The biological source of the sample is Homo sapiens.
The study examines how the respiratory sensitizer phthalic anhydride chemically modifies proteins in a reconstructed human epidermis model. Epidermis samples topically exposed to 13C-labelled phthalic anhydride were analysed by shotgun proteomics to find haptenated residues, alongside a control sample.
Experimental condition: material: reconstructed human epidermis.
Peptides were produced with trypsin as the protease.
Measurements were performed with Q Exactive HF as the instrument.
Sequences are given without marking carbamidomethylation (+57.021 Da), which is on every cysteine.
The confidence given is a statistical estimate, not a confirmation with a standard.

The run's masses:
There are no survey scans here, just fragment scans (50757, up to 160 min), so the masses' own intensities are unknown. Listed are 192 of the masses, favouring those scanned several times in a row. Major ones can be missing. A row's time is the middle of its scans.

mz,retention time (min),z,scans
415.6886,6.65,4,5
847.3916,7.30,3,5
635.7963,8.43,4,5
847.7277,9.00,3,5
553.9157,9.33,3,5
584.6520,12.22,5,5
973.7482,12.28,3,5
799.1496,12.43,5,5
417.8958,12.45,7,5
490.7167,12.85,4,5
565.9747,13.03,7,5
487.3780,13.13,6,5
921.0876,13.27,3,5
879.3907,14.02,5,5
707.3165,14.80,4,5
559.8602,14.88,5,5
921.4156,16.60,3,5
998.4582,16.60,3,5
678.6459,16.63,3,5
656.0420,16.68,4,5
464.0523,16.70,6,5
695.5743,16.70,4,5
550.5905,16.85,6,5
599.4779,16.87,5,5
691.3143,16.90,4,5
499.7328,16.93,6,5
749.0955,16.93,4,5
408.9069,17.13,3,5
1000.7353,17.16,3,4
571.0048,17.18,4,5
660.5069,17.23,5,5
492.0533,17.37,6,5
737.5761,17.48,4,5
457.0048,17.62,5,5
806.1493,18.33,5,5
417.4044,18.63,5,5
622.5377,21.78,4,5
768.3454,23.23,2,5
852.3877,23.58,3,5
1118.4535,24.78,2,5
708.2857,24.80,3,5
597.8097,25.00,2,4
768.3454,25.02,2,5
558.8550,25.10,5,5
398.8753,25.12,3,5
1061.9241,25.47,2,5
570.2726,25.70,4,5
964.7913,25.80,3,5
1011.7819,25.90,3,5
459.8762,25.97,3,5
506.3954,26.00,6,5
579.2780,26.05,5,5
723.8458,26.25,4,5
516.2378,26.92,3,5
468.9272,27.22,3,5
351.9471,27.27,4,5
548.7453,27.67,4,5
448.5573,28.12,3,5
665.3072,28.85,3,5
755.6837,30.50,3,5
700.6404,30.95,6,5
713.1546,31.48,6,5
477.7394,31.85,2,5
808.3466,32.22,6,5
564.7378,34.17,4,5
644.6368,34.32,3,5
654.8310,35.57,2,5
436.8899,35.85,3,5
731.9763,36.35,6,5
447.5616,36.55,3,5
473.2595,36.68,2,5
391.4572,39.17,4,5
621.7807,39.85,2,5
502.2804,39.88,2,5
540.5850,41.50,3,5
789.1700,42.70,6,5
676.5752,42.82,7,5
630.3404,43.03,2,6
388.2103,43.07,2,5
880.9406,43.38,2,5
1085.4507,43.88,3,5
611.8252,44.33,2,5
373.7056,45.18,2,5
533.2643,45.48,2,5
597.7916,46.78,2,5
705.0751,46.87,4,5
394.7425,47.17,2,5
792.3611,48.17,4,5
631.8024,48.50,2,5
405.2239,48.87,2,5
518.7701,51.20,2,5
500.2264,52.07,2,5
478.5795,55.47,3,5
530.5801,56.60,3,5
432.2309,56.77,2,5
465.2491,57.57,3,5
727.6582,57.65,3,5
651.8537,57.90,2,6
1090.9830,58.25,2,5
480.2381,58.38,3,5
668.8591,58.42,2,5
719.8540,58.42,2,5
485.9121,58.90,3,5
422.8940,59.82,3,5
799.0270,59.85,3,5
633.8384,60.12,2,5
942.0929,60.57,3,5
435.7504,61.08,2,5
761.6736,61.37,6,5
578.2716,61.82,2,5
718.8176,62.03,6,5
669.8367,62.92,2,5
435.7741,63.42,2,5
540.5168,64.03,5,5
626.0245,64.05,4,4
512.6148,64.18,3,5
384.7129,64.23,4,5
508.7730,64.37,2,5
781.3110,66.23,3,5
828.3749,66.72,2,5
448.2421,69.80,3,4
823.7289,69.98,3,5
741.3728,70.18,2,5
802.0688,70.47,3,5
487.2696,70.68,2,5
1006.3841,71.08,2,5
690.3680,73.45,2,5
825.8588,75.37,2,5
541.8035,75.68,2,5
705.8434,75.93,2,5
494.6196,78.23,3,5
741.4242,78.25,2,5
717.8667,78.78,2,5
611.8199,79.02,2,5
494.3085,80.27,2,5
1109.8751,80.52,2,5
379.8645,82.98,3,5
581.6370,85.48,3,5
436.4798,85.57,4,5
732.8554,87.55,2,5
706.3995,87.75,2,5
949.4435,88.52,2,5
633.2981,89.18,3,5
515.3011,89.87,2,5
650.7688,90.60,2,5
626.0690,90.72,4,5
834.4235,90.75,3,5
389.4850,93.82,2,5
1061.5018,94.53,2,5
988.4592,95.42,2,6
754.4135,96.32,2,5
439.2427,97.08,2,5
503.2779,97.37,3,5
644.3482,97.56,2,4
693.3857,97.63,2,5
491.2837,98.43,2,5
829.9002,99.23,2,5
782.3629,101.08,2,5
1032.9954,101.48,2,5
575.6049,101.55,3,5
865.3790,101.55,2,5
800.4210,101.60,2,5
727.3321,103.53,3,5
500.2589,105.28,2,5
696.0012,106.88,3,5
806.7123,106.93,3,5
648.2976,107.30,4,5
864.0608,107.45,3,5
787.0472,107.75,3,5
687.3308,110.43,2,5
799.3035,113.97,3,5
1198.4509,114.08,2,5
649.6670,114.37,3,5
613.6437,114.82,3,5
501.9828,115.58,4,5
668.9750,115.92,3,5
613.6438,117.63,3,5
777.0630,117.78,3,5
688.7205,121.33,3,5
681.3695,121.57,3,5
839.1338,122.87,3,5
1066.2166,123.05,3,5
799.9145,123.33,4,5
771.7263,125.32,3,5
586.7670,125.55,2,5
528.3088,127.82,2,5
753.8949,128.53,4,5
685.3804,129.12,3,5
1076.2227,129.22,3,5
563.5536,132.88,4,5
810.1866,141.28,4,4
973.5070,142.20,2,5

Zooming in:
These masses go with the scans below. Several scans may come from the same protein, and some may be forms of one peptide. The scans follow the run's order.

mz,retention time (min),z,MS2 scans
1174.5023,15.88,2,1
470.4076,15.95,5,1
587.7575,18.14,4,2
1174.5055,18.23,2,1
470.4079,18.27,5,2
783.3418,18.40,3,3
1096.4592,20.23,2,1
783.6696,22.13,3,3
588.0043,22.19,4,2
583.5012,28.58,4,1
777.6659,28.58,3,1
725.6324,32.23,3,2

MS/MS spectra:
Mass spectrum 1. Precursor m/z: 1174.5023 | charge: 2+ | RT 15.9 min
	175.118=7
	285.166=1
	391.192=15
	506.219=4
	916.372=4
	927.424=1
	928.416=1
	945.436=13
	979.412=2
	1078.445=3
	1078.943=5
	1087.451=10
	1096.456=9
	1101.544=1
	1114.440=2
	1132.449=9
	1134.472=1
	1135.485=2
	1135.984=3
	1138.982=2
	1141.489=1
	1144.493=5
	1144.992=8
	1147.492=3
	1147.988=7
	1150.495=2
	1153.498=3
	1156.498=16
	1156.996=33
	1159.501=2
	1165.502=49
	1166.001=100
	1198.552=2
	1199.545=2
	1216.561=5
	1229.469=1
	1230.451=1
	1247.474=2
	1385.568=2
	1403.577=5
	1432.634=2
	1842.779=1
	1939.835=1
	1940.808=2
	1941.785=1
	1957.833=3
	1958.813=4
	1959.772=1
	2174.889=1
Identified fragments:
- y(1) +R, 175.12
- y(3) +SE, 391.19
- y(4) +D, 506.22
- y(8), 916.37
- y(10) +SE, 1132.45
- y(11) +D, 1247.47
- y(12) +R, 1403.58
- y(20)(2+), 1096.46
- b(2) +RQ, 285.17
- b(9), 945.44
- b(10) +R, 1101.54
- b(11) +D, 1216.56
- b(13) +SE, 1432.63
- b(17), 1842.78
- b(18) +D, 1957.83
- b(18)(2+), 979.41
- b(20)(2+) +SE, 1087.45
- y(10)-H2O, 1114.44
- y(11)-H2O, 1229.47
- y(11)-NH3, 1230.45
- y(12)-H2O, 1385.57
- y(20)-NH3, 2174.89
- b(9)-H2O, 927.42
- b(9)-NH3, 928.42
- b(11)-H2O, 1198.55
- b(11)-NH3, 1199.55
- b(18)-NH3, 1940.81
- b(20)-H2O(2+), 1078.45
- b(20)-NH3(2+), 1078.94
- parent-H2O(2+), 1165.50
- parent-NH3(2+), 1166.00
Best match: RQGSSVSQDRDSEGHSEDSER [90%]
Protein: Filaggrin (FLG, P20930)

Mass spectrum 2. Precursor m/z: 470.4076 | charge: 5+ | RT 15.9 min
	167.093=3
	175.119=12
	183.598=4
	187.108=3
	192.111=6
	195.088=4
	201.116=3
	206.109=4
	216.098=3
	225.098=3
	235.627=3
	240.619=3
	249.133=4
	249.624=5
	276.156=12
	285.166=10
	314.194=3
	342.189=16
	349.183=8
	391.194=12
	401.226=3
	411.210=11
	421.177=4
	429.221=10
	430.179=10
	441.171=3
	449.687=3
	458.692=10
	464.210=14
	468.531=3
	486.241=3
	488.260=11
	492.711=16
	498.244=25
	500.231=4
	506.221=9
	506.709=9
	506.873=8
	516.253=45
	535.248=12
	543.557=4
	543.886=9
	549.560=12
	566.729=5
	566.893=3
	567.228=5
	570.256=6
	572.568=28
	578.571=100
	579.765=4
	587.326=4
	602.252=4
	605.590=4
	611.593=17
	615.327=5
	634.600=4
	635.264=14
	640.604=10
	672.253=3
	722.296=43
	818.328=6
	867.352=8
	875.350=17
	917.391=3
Same neutral mass as scan 1, in a different charge state and at about the same time. The peaks in common include that scan's b(2), y(1), y(3) and y(4).
Identified fragments:
- y(1) +R, 175.12
- y(3) +SE, 391.19
- y(4) +D, 506.22
- y(5) +E, 635.26
- y(6) +S, 722.30
- y(7)(2+) +H, 430.18
- y(8)(2+) +G, 458.69
- y(10)(2+) +SE, 566.73
- y(12)(3+) +RD, 468.53
- y(13)(3+) +D, 506.87
- y(14)(3+) +Q, 549.56
- y(15)(2+) +S, 867.35
- y(15)(3+), 578.57
- y(16)(3+) +V, 611.59
- y(17)(3+) +S, 640.60
- b(2) +RQ, 285.17
- b(3) +G, 342.19
- b(4) +S, 429.22
- b(5) +S, 516.25
- b(6) +V, 615.33
- y(7)-H2O(2+), 421.18
- y(8)-H2O(2+), 449.69
- b(4)-H2O, 411.21
- b(4)-H2O(2+), 206.11
- b(5)-H2O, 498.24
- b(5)-H2O(2+), 249.62
- a(3), 314.19
- a(4), 401.23
- a(5), 488.26
- a(6), 587.33
- internal-GH-CO, 167.09
- internal-SV, 187.11
- internal-GH, 195.09
- internal-SQ, 216.10
- internal-HS, 225.10
- y(10)(2+)+i, 567.23
Best match: RQGSSVSQDRDSEGHSEDSER [99%]
Protein: Filaggrin (FLG, P20930)

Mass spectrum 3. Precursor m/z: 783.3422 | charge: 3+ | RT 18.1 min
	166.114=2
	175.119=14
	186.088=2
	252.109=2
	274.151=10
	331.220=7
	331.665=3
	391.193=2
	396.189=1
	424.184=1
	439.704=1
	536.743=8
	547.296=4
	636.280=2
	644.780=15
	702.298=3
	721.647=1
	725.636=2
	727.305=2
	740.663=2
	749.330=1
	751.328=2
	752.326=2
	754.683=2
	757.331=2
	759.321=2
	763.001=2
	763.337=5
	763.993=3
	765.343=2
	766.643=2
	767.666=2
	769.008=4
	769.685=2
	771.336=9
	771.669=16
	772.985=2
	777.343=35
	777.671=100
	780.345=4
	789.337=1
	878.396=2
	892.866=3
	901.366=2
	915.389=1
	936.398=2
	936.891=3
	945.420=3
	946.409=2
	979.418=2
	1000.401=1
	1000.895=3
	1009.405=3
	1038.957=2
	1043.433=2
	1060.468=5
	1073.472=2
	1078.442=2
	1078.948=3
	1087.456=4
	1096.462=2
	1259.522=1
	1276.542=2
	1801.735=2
Identified fragments:
- y(1) +R, 175.12
- y(2) +R, 331.22
- y(2)(2+), 166.11
- y(4) +SE, 547.30
- y(4)(2+), 274.15
- y(5)(2+) +D, 331.67
- y(6)(2+) +E, 396.19
- y(7) +S, 878.40
- y(7)(2+), 439.70
- y(9)(2+) +GH, 536.74
- y(11)(2+) +SE, 644.78
- y(12)(2+) +D, 702.30
- y(13)(2+) +R, 780.35
- y(19)(3+), 721.65
- b(2) +QG, 186.09
- b(8), 789.34
- b(10) +RD, 1060.47
- b(12) +SE, 1276.54
- b(17), 1801.74
- b(17)(2+), 901.37
- b(19)(2+) +SE, 1009.41
- b(20)(2+) +R, 1087.46
- y(16)-H2O(2+), 936.40
- y(16)-NH3(2+), 936.89
- b(8)-H2O, 771.34
- b(10)-NH3, 1043.43
- b(12)-NH3, 1259.52
- b(14)-NH3(2+), 727.31
- b(19)-H2O(2+), 1000.40
- b(19)-NH3(2+), 1000.90
- b(20)-H2O(2+), 1078.44
- b(20)-NH3(2+), 1078.95
- parent-H2O(3+), 777.34
- parent-NH3(3+), 777.67
Best match: QGSSVSQDRDSEGHSEDSERR [99%]
Protein: Filaggrin (FLG, P20930)

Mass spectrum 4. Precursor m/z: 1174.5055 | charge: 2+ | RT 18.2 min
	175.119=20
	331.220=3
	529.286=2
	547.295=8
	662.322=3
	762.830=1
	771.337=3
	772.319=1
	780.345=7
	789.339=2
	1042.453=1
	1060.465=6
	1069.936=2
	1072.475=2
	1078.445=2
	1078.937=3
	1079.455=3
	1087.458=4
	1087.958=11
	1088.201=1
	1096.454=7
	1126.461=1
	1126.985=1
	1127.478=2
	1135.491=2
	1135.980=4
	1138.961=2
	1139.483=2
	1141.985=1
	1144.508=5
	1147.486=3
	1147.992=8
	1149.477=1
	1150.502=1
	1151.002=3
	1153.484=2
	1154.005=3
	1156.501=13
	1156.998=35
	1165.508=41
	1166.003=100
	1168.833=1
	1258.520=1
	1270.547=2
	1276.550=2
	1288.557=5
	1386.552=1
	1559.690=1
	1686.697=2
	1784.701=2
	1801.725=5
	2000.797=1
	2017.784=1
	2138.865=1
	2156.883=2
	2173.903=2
Same neutral mass as scan 3, at another charge and at about the same time. The peaks in common include that scan's b(10), b(12), b(17), b(20)(2+), y(1), y(2), y(4) and y(13)(2+).
Identified fragments:
- y(1) +R, 175.12
- y(2) +R, 331.22
- y(4) +SE, 547.30
- y(5) +D, 662.32
- y(9), 1072.48
- y(11) +SE, 1288.56
- y(13) +RD, 1559.69
- y(13)(2+), 780.35
- b(8), 789.34
- b(10) +RD, 1060.47
- b(12) +SE, 1276.55
- b(16), 1686.70
- b(17) +D, 1801.73
- b(19) +SE, 2017.78
- b(20) +R, 2173.90
- b(20)(2+), 1087.46
- y(4)-H2O, 529.29
- y(11)-H2O, 1270.55
- y(12)-NH3, 1386.55
- b(8)-NH3, 772.32
- b(10)-H2O, 1042.45
- b(12)-H2O, 1258.52
- b(17)-NH3, 1784.70
- b(20)-NH3, 2156.88
- b(20)-H2O(2+), 1078.45
- b(20)-NH3(2+), 1078.94
- parent-H2O(2+), 1165.51
- parent-NH3(2+), 1166.00
Best match: QGSSVSQDRDSEGHSEDSERR [90%]
Protein: Filaggrin (FLG, P20930)

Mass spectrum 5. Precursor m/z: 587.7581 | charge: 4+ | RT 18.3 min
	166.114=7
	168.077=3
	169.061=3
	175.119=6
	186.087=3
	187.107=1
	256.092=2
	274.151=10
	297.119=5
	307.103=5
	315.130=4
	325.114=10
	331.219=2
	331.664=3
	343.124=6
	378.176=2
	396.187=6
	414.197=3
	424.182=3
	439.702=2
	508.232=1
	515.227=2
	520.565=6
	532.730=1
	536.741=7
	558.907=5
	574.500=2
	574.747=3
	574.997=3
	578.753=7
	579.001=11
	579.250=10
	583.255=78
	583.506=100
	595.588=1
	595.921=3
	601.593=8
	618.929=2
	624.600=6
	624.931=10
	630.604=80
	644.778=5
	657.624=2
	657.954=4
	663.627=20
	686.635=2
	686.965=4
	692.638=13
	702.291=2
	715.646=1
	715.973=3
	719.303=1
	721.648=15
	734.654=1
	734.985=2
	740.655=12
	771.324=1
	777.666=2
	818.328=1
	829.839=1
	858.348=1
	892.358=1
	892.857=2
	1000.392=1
Same neutral mass as scan 3, in a different charge state and at about the same time. Shared peaks include that scan's y(4)(2+), y(5)(2+), y(6)(2+), y(7)(2+), y(9)(2+), y(11)(2+), y(12)(2+) and y(19)(3+).
Identified fragments:
- y(1) +R, 175.12
- y(2) +R, 331.22
- y(2)(2+), 166.11
- y(4)(2+) +SE, 274.15
- y(5)(2+) +D, 331.66
- y(6)(2+) +E, 396.19
- y(7)(2+) +S, 439.70
- y(8)(2+) +H, 508.23
- y(9)(2+) +G, 536.74
- y(11)(2+) +SE, 644.78
- y(12)(2+) +D, 702.29
- y(13)(3+) +R, 520.57
- y(14)(3+) +D, 558.91
- y(15)(3+) +Q, 601.59
- y(16)(3+) +S, 630.60
- y(17)(3+) +V, 663.63
- y(18)(3+) +S, 692.64
- y(19)(3+) +S, 721.65
- y(20)(3+) +G, 740.66
- b(2) +QG, 186.09
- b(2)-H2O, 168.08
- b(2)-NH3, 169.06
- b(3)-NH3, 256.09
- b(4)-NH3, 343.12
- b(8)-H2O, 771.32
- b(17)-H2O(2+), 892.36
- b(17)-NH3(2+), 892.86
- b(19)-H2O(2+), 1000.39
- parent-H2O(4+), 583.26
- parent-NH3(4+), 583.51
- internal-SV, 187.11
Best match: QGSSVSQDRDSEGHSEDSERR [99%]
Protein: Filaggrin (FLG, P20930)

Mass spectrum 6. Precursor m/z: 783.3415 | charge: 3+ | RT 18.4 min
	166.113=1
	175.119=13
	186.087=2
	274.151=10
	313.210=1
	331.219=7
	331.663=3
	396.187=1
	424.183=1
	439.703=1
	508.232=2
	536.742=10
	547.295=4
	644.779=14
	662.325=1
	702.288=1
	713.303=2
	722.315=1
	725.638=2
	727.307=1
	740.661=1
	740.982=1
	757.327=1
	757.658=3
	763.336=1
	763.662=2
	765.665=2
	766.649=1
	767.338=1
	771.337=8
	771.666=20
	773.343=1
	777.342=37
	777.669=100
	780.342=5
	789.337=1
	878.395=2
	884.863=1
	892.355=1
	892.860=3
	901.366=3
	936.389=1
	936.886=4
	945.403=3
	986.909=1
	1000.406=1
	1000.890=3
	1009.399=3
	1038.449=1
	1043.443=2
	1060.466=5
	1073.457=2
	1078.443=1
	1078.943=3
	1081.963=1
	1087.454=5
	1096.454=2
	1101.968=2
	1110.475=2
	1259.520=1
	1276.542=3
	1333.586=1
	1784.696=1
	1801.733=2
Same neutral mass as scan 5, in a different charge state and at about the same time. The peaks in common include scan 5's y(4)(2+), y(5)(2+), y(6)(2+), y(7)(2+), y(8)(2+), y(9)(2+), y(11)(2+) and y(12)(2+).
Identified fragments:
- y(1) +R, 175.12
- y(2) +R, 331.22
- y(2)(2+), 166.11
- y(4) +SE, 547.30
- y(4)(2+), 274.15
- y(5) +D, 662.33
- y(5)(2+), 331.66
- y(6)(2+) +E, 396.19
- y(7) +S, 878.40
- y(7)(2+), 439.70
- y(8)(2+) +H, 508.23
- y(9)(2+) +G, 536.74
- y(11)(2+) +SE, 644.78
- y(12)(2+) +D, 702.29
- y(13)(2+) +R, 780.34
- y(16)(2+) +SQD, 945.40
- y(18)(2+) +SV, 1038.45
- y(19)(2+) +S, 1081.96
- y(20)(2+) +G, 1110.48
- b(2) +QG, 186.09
- b(8), 789.34
- b(10) +RD, 1060.47
- b(12) +SE, 1276.54
- b(17), 1801.73
- b(17)(2+), 901.37
- b(19)(2+) +SE, 1009.40
- b(20)(2+) +R, 1087.45
- y(2)-H2O, 313.21
- y(16)-H2O(2+), 936.39
- y(16)-NH3(2+), 936.89
- y(19)-NH3(2+), 1073.46
- y(20)-NH3(2+), 1101.97
- b(10)-NH3, 1043.44
- b(12)-NH3, 1259.52
- b(14)-NH3(2+), 727.31
- b(17)-NH3, 1784.70
- b(17)-H2O(2+), 892.36
- b(17)-NH3(2+), 892.86
- b(19)-H2O(2+), 1000.41
- b(19)-NH3(2+), 1000.89
- b(20)-H2O(2+), 1078.44
- b(20)-NH3(2+), 1078.94
- parent-H2O(3+), 777.34
- parent-NH3(3+), 777.67
Best match: QGSSVSQDRDSEGHSEDSERR [99%]
Protein: Filaggrin (FLG, P20930)

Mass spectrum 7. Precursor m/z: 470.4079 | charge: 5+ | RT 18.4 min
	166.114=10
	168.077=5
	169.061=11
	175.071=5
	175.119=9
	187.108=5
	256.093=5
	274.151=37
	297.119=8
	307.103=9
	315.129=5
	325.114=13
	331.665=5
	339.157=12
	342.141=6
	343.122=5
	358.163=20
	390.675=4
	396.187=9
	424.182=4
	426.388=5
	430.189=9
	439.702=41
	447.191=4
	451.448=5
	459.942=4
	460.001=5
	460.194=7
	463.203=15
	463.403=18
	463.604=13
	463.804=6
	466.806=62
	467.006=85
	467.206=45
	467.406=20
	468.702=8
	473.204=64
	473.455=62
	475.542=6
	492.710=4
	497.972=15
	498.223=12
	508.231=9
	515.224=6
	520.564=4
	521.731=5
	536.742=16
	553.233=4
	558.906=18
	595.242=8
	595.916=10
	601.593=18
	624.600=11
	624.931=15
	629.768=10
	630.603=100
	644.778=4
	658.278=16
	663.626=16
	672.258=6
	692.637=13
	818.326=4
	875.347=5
The same neutral mass as scan 5, at another charge and at about the same time. Recurring here: scan 5's y(9)(2+), y(11)(2+), y(13)(3+), y(14)(3+), y(15)(3+), y(16)(3+), y(17)(3+) and y(18)(3+).
Identified fragments:
- y(1) +R, 175.12
- y(2)(2+) +R, 166.11
- y(4)(2+) +SE, 274.15
- y(5)(2+) +D, 331.67
- y(6)(2+) +E, 396.19
- y(7)(2+) +S, 439.70
- y(8)(2+) +H, 508.23
- y(8)(3+), 339.16
- y(9)(2+) +G, 536.74
- y(9)(3+), 358.16
- y(11)(2+) +SE, 644.78
- y(11)(3+), 430.19
- y(13)(3+) +RD, 520.56
- y(14)(3+) +D, 558.91
- y(15)(3+) +Q, 601.59
- y(16)(3+) +S, 630.60
- y(17)(3+) +V, 663.63
- y(18)(3+) +S, 692.64
- b(2)-H2O, 168.08
- b(2)-NH3, 169.06
- b(3)-NH3, 256.09
- b(4)-H2O, 342.14
- b(4)-NH3, 343.12
- b(10)-H2O(2+), 521.73
- b(12)-H2O(2+), 629.77
- b(13)-H2O(2+), 658.28
- parent-H2O(5+), 466.81
- parent-NH3(5+), 467.01
- internal-SS, 175.07
- internal-SV, 187.11
- internal-QDRD, 515.22
- parent-NH3(5+)+i, 467.21
- parent-NH3(5+)+2i, 467.41
Best match: QGSSVSQDRDSEGHSEDSERR [99%]
Protein: Filaggrin (FLG, P20930)

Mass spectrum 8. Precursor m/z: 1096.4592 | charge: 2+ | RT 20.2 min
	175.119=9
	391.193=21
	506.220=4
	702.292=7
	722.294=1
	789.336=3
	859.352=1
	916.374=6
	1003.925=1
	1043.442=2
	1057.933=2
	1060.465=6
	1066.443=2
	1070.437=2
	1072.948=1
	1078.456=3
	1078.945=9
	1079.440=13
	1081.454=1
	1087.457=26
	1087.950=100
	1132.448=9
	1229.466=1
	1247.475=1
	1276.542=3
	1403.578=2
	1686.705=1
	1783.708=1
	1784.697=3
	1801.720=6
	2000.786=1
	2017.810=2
Against scan 1, the neutral mass is about 156.09 Da lighter. Shared peaks include that scan's y(1), y(3), y(4), y(8), y(10), y(11) and y(12). Shifted by that mass: scan 1's b(9) to 789.34 (b(8) here), b(11) to 1060.47 (b(10) here), b(13) to 1276.54 (b(12) here), b(17) to 1686.71 (b(16) here), b(18) to 1801.72 (b(17) here).
Identified fragments:
- y(1) +R, 175.12
- y(3) +SE, 391.19
- y(4) +D, 506.22
- y(6) +SE, 722.29
- y(7) +H, 859.35
- y(8) +G, 916.37
- y(10) +SE, 1132.45
- y(11) +D, 1247.48
- y(12) +R, 1403.58
- y(12)(2+), 702.29
- y(18)(2+), 1003.93
- b(8), 789.34
- b(10) +RD, 1060.47
- b(12) +SE, 1276.54
- b(16), 1686.71
- b(17) +D, 1801.72
- b(19) +SE, 2017.81
- y(11)-H2O, 1229.47
- b(10)-NH3, 1043.44
- b(17)-H2O, 1783.71
- b(17)-NH3, 1784.70
- parent-H2O(2+), 1087.46
- parent-NH3(2+), 1087.95
Best match: QGSSVSQDRDSEGHSEDSER [99%]
Protein: Filaggrin (FLG, P20930)

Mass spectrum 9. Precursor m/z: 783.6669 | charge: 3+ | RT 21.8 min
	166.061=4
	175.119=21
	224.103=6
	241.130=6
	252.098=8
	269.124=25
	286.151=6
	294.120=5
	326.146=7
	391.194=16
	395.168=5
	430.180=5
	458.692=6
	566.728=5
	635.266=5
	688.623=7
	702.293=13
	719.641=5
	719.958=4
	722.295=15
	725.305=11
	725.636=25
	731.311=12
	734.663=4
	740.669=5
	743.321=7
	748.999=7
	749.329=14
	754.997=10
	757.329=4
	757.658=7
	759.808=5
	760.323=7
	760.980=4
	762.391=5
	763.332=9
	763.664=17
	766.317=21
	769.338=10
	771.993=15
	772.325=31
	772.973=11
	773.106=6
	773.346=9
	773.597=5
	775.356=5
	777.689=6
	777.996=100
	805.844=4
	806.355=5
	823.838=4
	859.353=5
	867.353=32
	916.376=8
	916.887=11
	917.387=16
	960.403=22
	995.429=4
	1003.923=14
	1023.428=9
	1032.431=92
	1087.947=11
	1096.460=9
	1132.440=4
Relative to scan 2, this peptide measures about 0.98 Da heavier. The peaks in common include scan 2's y(1), y(3), y(5), y(6), y(7)(2+), y(8)(2+), y(10)(2+) and y(15)(2+). Moved by the same mass: scan 2's b(2) to 286.15.
Identified fragments:
- y(1) +R, 175.12
- y(3) +SE, 391.19
- y(5) +ED, 635.27
- y(6) +S, 722.30
- y(7) +H, 859.35
- y(7)(2+), 430.18
- y(8) +G, 916.38
- y(8)(2+), 458.69
- y(10)(2+) +SE, 566.73
- y(12)(2+) +RD, 702.29
- y(13)(2+) +D, 759.81
- y(14)(2+) +Q, 823.84
- y(15)(2+) +S, 867.35
- y(16)(2+) +V, 916.89
- y(17)(2+) +S, 960.40
- y(18)(2+) +S, 1003.92
- y(19)(2+) +G, 1032.43
- y(19)(3+), 688.62
- y(20)(2+) +Q, 1096.46
- y(20)(3+), 731.31
- b(2) +R(+0.98)Q, 286.15
- b(19)(2+), 1023.43
- b(20)(2+) +E, 1087.95
- b(2)-NH3, 269.12
- b(3)-NH3, 326.15
- b(15)-NH3(2+), 805.84
- parent-NH3(3+), 778.00
- y(16)(2+)+i, 917.39
Best match: R(+0.98)QGSSVSQDRDSEGHSEDSER [99%]
Protein: Filaggrin (FLG, P20930)

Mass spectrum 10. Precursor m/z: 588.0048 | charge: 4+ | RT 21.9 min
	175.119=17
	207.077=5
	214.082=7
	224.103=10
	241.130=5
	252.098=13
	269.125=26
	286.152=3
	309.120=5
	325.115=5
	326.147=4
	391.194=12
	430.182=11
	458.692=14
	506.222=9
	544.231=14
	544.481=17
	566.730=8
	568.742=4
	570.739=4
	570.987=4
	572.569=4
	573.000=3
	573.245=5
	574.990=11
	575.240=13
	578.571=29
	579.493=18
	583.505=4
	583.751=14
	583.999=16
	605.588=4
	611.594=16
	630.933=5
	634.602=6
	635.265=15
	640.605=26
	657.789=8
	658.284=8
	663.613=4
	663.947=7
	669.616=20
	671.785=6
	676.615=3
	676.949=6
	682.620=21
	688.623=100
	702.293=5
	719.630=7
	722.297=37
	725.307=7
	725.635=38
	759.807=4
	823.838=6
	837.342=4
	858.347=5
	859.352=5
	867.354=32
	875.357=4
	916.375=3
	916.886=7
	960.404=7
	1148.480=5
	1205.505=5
Same neutral mass as scan 9, at another charge and at about the same time. The peaks in common include that scan's y(10)(2+), y(12)(2+), y(13)(2+), y(14)(2+), y(15)(2+), y(16)(2+), y(17)(2+) and y(19)(3+).
Identified fragments:
- y(1) +R, 175.12
- y(3) +SE, 391.19
- y(4) +D, 506.22
- y(5) +E, 635.27
- y(6) +S, 722.30
- y(7) +H, 859.35
- y(7)(2+), 430.18
- y(8) +G, 916.38
- y(8)(2+), 458.69
- y(10)(2+) +SE, 566.73
- y(12)(2+) +RD, 702.29
- y(13)(2+) +D, 759.81
- y(14)(2+) +Q, 823.84
- y(15)(2+) +S, 867.35
- y(15)(3+), 578.57
- y(16)(2+) +V, 916.89
- y(16)(3+), 611.59
- y(17)(2+) +S, 960.40
- y(17)(3+), 640.61
- y(18)(3+) +S, 669.62
- y(19)(3+) +G, 688.62
- b(2) +R(+0.98)Q, 286.15
- b(19)(3+), 682.62
- b(20)(3+) +E, 725.64
- y(15)-H2O(2+), 858.35
- b(2)-NH3, 269.13
- b(3)-NH3, 326.15
- parent-H2O(4+), 583.51
- parent-NH3(4+), 583.75
- parent-NH3(4+)+i, 584.00
Best match: R(+0.98)QGSSVSQDRDSEGHSEDSER [99%]
Protein: Filaggrin (FLG, P20930)

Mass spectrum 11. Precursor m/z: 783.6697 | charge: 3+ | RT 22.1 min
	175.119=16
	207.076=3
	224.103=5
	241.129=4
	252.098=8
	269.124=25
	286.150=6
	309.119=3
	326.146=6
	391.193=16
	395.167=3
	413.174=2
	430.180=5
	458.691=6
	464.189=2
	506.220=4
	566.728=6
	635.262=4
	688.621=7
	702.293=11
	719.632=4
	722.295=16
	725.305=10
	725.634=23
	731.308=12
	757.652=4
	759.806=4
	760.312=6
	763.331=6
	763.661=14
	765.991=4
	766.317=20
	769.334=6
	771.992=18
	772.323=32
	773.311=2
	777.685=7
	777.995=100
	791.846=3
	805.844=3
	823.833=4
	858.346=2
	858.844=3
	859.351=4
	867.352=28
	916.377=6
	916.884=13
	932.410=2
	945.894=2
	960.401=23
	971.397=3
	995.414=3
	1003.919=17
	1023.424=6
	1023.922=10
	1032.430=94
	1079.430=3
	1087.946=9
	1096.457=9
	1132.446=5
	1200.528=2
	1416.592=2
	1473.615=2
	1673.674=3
Same neutral mass as scan 10, in a different charge state and at about the same time. The peaks in common include that scan's y(10)(2+), y(12)(2+), y(13)(2+), y(14)(2+), y(15)(2+), y(16)(2+), y(17)(2+) and y(19)(3+).
Identified fragments:
- y(1) +R, 175.12
- y(3) +SE, 391.19
- y(4) +D, 506.22
- y(5) +E, 635.26
- y(6) +S, 722.30
- y(7) +H, 859.35
- y(7)(2+), 430.18
- y(8) +G, 916.38
- y(8)(2+), 458.69
- y(10) +SE, 1132.45
- y(10)(2+), 566.73
- y(12)(2+) +RD, 702.29
- y(13)(2+) +D, 759.81
- y(14)(2+) +Q, 823.83
- y(15)(2+) +S, 867.35
- y(16)(2+) +V, 916.88
- y(17)(2+) +S, 960.40
- y(18)(2+) +S, 1003.92
- y(19)(2+) +G, 1032.43
- y(19)(3+), 688.62
- y(20)(2+) +Q, 1096.46
- y(20)(3+), 731.31
- b(2) +R(+0.98)Q, 286.15
- b(19)(2+), 1023.42
- b(20)(2+) +E, 1087.95
- y(15)-H2O(2+), 858.35
- y(15)-NH3(2+), 858.84
- y(19)-NH3(2+), 1023.92
- b(2)-NH3, 269.12
- b(3)-NH3, 326.15
- b(4)-NH3, 413.17
- b(11)-NH3, 1200.53
- b(13)-NH3, 1416.59
- b(14)-NH3, 1473.62
- b(15)-NH3(2+), 805.84
- b(18)-NH3(2+), 971.40
- b(20)-NH3(2+), 1079.43
- parent-NH3(3+), 778.00
- y(13)(2+)+i, 760.31
Best match: R(+0.98)QGSSVSQDRDSEGHSEDSER [90%]
Protein: Filaggrin (FLG, P20930)

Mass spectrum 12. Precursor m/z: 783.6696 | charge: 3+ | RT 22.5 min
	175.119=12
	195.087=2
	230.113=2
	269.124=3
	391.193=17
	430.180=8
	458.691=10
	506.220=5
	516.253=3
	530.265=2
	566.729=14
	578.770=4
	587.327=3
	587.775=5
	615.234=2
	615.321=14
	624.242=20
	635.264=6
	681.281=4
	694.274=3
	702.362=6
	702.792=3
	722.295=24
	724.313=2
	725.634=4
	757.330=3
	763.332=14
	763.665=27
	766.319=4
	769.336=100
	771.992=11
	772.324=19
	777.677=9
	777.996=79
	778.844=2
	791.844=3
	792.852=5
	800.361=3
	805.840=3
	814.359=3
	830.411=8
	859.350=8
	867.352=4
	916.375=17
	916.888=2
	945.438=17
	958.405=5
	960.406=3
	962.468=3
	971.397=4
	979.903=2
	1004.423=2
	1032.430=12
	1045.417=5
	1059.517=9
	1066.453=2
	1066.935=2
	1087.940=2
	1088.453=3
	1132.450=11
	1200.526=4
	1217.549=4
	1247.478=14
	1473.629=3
The same precursor as scan 11 and at about the same time. A modification may sit on another residue here, which would move the fragments between the two sites. The peaks in common include scan 11's y(5), y(6), y(7), y(7)(2+), y(8), y(8)(2+), y(10) and y(10)(2+).
Identified fragments:
- y(1) +R, 175.12
- y(3) +SE, 391.19
- y(4) +D, 506.22
- y(5) +E, 635.26
- y(6) +S, 722.30
- y(7) +H, 859.35
- y(7)(2+), 430.18
- y(8) +G, 916.38
- y(8)(2+), 458.69
- y(9) +E, 1045.42
- y(10) +S, 1132.45
- y(10)(2+), 566.73
- y(11) +D, 1247.48
- y(11)(2+), 624.24
- b(5), 516.25
- b(6) +V, 615.32
- b(8) +SQ, 830.41
- b(9) +D, 945.44
- b(11) +R(+0.98)D, 1217.55
- b(15)(2+), 814.36
- b(18)(2+) +SED, 979.90
- b(20)(2+) +SE, 1087.94
- y(11)-H2O(2+), 615.23
- y(12)-NH3(2+), 694.27
- b(11)-NH3, 1200.53
- b(14)-NH3, 1473.63
- b(15)-NH3(2+), 805.84
- b(18)-NH3(2+), 971.40
- a(6), 587.33
- parent-NH3(3+), 778.00
- internal-GH, 195.09
Best match: RQGSSVSQDR(+0.98)DSEGHSEDSER [90%]
Protein: Filaggrin (FLG, P20930)

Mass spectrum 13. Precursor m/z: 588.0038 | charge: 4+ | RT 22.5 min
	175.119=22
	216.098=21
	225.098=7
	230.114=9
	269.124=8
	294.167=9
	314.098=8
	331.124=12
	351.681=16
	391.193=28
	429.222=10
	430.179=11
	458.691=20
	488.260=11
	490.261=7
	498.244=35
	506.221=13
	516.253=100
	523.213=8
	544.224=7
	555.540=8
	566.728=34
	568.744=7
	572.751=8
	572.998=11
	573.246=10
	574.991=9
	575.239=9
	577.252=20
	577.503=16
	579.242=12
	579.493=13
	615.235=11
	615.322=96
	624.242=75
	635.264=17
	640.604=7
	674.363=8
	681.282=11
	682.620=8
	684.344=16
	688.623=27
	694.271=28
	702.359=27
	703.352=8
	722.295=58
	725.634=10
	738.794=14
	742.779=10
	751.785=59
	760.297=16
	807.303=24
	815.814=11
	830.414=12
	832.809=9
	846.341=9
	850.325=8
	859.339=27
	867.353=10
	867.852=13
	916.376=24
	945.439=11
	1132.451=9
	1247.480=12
Same neutral mass as scan 12, in a different charge state and at about the same time. Shared peaks include that scan's y(6), y(7)(2+), y(8), y(8)(2+), y(10), y(10)(2+), y(11) and y(11)(2+).
Identified fragments:
- y(1) +R, 175.12
- y(3) +SE, 391.19
- y(4) +D, 506.22
- y(5) +E, 635.26
- y(6) +S, 722.30
- y(7)(2+) +H, 430.18
- y(8) +G, 916.38
- y(8)(2+), 458.69
- y(9)(2+) +E, 523.21
- y(10) +S, 1132.45
- y(10)(2+), 566.73
- y(11) +D, 1247.48
- y(11)(2+), 624.24
- y(13)(2+) +DR(+0.98), 760.30
- y(15)(2+) +SQ, 867.85
- b(4), 429.22
- b(5) +S, 516.25
- b(6) +V, 615.32
- b(7) +S, 702.36
- b(7)(2+), 351.68
- b(8) +Q, 830.41
- b(9) +D, 945.44
- b(19)(3+), 682.62
- b(20)(3+) +E, 725.63
- y(11)-H2O(2+), 615.24
- y(12)-NH3(2+), 694.27
- y(13)-NH3(2+), 751.79
- y(14)-NH3(2+), 815.81
- b(5)-H2O, 498.24
- b(7)-H2O, 684.34
- a(5), 488.26
- a(7), 674.36
- internal-SQ, 216.10
- internal-HS, 225.10
- internal-SQD, 331.12
Best match: RQGSSVSQDR(+0.98)DSEGHSEDSER [90%]
Protein: Filaggrin (FLG, P20930)

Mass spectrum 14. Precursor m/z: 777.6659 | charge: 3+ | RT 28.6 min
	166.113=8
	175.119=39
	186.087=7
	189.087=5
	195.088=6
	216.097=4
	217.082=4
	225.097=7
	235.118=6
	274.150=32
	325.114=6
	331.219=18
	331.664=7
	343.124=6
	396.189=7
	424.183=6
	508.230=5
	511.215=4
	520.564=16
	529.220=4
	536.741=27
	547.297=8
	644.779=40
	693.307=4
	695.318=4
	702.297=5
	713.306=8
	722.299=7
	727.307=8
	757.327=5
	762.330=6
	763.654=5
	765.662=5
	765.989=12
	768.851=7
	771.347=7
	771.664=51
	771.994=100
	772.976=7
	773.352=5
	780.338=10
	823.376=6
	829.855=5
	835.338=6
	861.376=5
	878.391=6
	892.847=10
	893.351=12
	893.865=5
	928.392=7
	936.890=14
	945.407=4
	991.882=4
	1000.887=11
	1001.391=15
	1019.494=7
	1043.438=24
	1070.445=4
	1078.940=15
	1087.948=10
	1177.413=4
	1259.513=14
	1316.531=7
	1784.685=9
Compared with scan 4, the neutral mass is about 17.02 Da lighter. Shared peaks include that scan's y(1), y(2), y(4) and y(13)(2+). Shifted by that mass, divided by the ion's charge: that scan's b(10) to 1043.44, b(12) to 1259.51, b(17) to 1784.69, b(20)(2+) to 1078.94.
Identified fragments:
- y(1) +R, 175.12
- y(2) +R, 331.22
- y(2)(2+), 166.11
- y(4) +SE, 547.30
- y(4)(2+), 274.15
- y(5)(2+) +D, 331.66
- y(6)(2+) +E, 396.19
- y(7) +S, 878.39
- y(8)(2+) +H, 508.23
- y(9)(2+) +G, 536.74
- y(11)(2+) +SE, 644.78
- y(12)(2+) +D, 702.30
- y(13)(2+) +R, 780.34
- y(16)(2+) +SQD, 945.41
- b(4), 343.12
- b(6) +VS, 529.22
- b(10), 1043.44
- b(12) +SE, 1259.51
- b(13) +G, 1316.53
- b(14)(2+) +H, 727.31
- b(16)(2+) +SE, 835.34
- b(17) +D, 1784.69
- b(17)(2+), 892.85
- b(19)(2+) +SE, 1000.89
- b(20)(2+) +R, 1078.94
- y(6)-H2O, 773.35
- y(7)-NH3, 861.38
- y(16)-NH3(2+), 936.89
- b(4)-H2O, 325.11
- b(5)-H2O, 424.18
- b(6)-H2O, 511.22
- b(19)-H2O(2+), 991.88
- parent-H2O(3+), 771.66
- parent-NH3(3+), 771.99
- internal-SE-CO, 189.09
- internal-GH, 195.09
- internal-SQ, 216.10
- internal-SE, 217.08
- internal-HS, 225.10
- b(17)(2+)+i, 893.35
- b(19)(2+)+i, 1001.39
Best match: (-17.03)-QGSSVSQDRDSEGHSEDSERR [99%]
Protein: Filaggrin (FLG, P20930)

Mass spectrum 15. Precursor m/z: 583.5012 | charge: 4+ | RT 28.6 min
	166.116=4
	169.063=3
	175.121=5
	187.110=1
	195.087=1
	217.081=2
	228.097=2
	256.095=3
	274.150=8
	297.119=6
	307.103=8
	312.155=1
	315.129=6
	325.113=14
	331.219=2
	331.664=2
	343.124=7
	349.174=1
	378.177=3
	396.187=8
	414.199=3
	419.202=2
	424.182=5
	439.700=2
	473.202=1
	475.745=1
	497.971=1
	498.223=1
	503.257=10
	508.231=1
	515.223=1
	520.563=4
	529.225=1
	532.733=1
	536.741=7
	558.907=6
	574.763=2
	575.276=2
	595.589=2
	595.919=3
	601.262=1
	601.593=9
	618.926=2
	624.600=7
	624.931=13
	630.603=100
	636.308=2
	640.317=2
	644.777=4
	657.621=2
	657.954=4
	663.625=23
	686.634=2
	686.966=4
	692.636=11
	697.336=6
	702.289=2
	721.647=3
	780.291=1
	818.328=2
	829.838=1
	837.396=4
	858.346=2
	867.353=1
Same neutral mass as scan 14, at another charge and at about the same time. The peaks in common include that scan's y(2)(2+), y(4)(2+), y(5)(2+), y(6)(2+), y(8)(2+), y(9)(2+), y(11)(2+) and y(12)(2+).
Identified fragments:
- y(1) +R, 175.12
- y(2) +R, 331.22
- y(2)(2+), 166.12
- y(4)(2+) +SE, 274.15
- y(5)(2+) +D, 331.66
- y(6)(2+) +E, 396.19
- y(7)(2+) +S, 439.70
- y(8)(2+) +H, 508.23
- y(9)(2+) +G, 536.74
- y(10)(2+) +E, 601.26
- y(11)(2+) +S, 644.78
- y(12)(2+) +D, 702.29
- y(13)(3+) +R, 520.56
- y(14)(3+) +D, 558.91
- y(15)(3+) +Q, 601.59
- y(16)(3+) +S, 630.60
- y(17)(3+) +V, 663.63
- y(18)(3+) +S, 692.64
- y(19)(3+) +S, 721.65
- b(2) +(-17.03)-QG, 169.06
- b(3) +S, 256.10
- b(4) +S, 343.12
- b(6) +VS, 529.23
- b(4)-H2O, 325.11
- b(5)-H2O, 424.18
- a(3), 228.10
- a(4), 315.13
- internal-GH, 195.09
- internal-SE, 217.08
- internal-QDRD, 515.22
Best match: (-17.03)-QGSSVSQDRDSEGHSEDSERR [99%]
Protein: Filaggrin (FLG, P20930)

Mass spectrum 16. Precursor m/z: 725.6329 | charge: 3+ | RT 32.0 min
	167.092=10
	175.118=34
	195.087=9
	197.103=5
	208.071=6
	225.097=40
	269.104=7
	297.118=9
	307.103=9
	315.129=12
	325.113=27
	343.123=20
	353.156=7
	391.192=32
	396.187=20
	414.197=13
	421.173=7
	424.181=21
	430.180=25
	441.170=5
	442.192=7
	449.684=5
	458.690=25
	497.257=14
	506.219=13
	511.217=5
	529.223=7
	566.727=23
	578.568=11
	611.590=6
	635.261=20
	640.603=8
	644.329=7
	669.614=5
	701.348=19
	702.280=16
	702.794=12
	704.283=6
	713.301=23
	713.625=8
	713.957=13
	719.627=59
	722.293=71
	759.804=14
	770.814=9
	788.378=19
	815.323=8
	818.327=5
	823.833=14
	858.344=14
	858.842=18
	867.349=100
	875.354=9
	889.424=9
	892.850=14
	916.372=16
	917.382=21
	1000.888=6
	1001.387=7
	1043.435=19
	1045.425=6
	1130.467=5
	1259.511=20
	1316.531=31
Compared with scan 8, the neutral mass is about 17.03 Da lighter. Shared peaks include that scan's y(1), y(3), y(4), y(6) and y(8). Moved by the same mass: scan 8's b(10) to 1043.44, b(12) to 1259.51.
Identified fragments:
- y(1) +R, 175.12
- y(3) +SE, 391.19
- y(4) +D, 506.22
- y(5) +E, 635.26
- y(6) +S, 722.29
- y(7)(2+) +H, 430.18
- y(8) +G, 916.37
- y(8)(2+), 458.69
- y(10)(2+) +SE, 566.73
- y(13)(2+) +DRD, 759.80
- y(14)(2+) +Q, 823.83
- y(15)(2+) +S, 867.35
- y(17)(3+) +SV, 640.60
- y(18)(3+) +S, 669.61
- b(4), 343.12
- b(5) +V, 442.19
- b(6) +S, 529.22
- b(10), 1043.44
- b(11) +S, 1130.47
- b(12) +E, 1259.51
- b(13) +G, 1316.53
- b(15)(2+) +HS, 770.81
- b(17)(2+) +ED, 892.85
- b(19)(2+) +SE, 1000.89
- y(6)-H2O, 704.28
- y(7)-H2O(2+), 421.17
- y(8)-H2O(2+), 449.68
- y(14)-NH3(2+), 815.32
- y(15)-H2O(2+), 858.34
- y(15)-NH3(2+), 858.84
- b(4)-H2O, 325.11
- b(5)-H2O, 424.18
- b(6)-H2O, 511.22
- a(4), 315.13
- a(5), 414.20
- parent-H2O(3+), 719.63
- internal-GH-CO, 167.09
- internal-GH, 195.09
- b(19)(2+)+i, 1001.39
Best match: (-17.03)-QGSSVSQDRDSEGHSEDSER [99%]
Protein: Filaggrin (FLG, P20930)
Another precursor seems to contribute: SHQSSYGQHGSGSSQSSGYGQHGSSSGQTSGFGQHR/5 at m/z 725.51, with b(2) 225.10, b(3) 353.16, y(4) 497.26, y(5) 644.33, y(6) 701.35, y(7) 788.38, y(8) 889.42

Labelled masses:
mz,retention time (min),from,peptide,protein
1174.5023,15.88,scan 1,RQGSSVSQDRDSEGHSEDSER,FLG
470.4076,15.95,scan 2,RQGSSVSQDRDSEGHSEDSER,FLG
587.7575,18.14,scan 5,QGSSVSQDRDSEGHSEDSERR,FLG
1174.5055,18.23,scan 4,QGSSVSQDRDSEGHSEDSERR,FLG
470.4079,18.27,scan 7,QGSSVSQDRDSEGHSEDSERR,FLG
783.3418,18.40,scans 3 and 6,QGSSVSQDRDSEGHSEDSERR,FLG
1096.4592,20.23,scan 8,QGSSVSQDRDSEGHSEDSER,FLG
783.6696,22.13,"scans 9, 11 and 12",R(+0.98)QGSSVSQDRDSEGHSEDSER,FLG
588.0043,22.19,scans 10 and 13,R(+0.98)QGSSVSQDRDSEGHSEDSER,FLG
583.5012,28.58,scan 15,(-17.03)-QGSSVSQDRDSEGHSEDSERR,FLG
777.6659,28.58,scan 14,(-17.03)-QGSSVSQDRDSEGHSEDSERR,FLG
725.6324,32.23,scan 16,(-17.03)-QGSSVSQDRDSEGHSEDSER,FLG

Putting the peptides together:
- Scans 1, 2, 3, 4, 5, 6, 7, 8, 9, 10, 11, 12, 13, 14, 15 and 16: 3 peptides of Filaggrin (FLG, P20930). These scans cover residues 1589-1610 of its 4061 residues.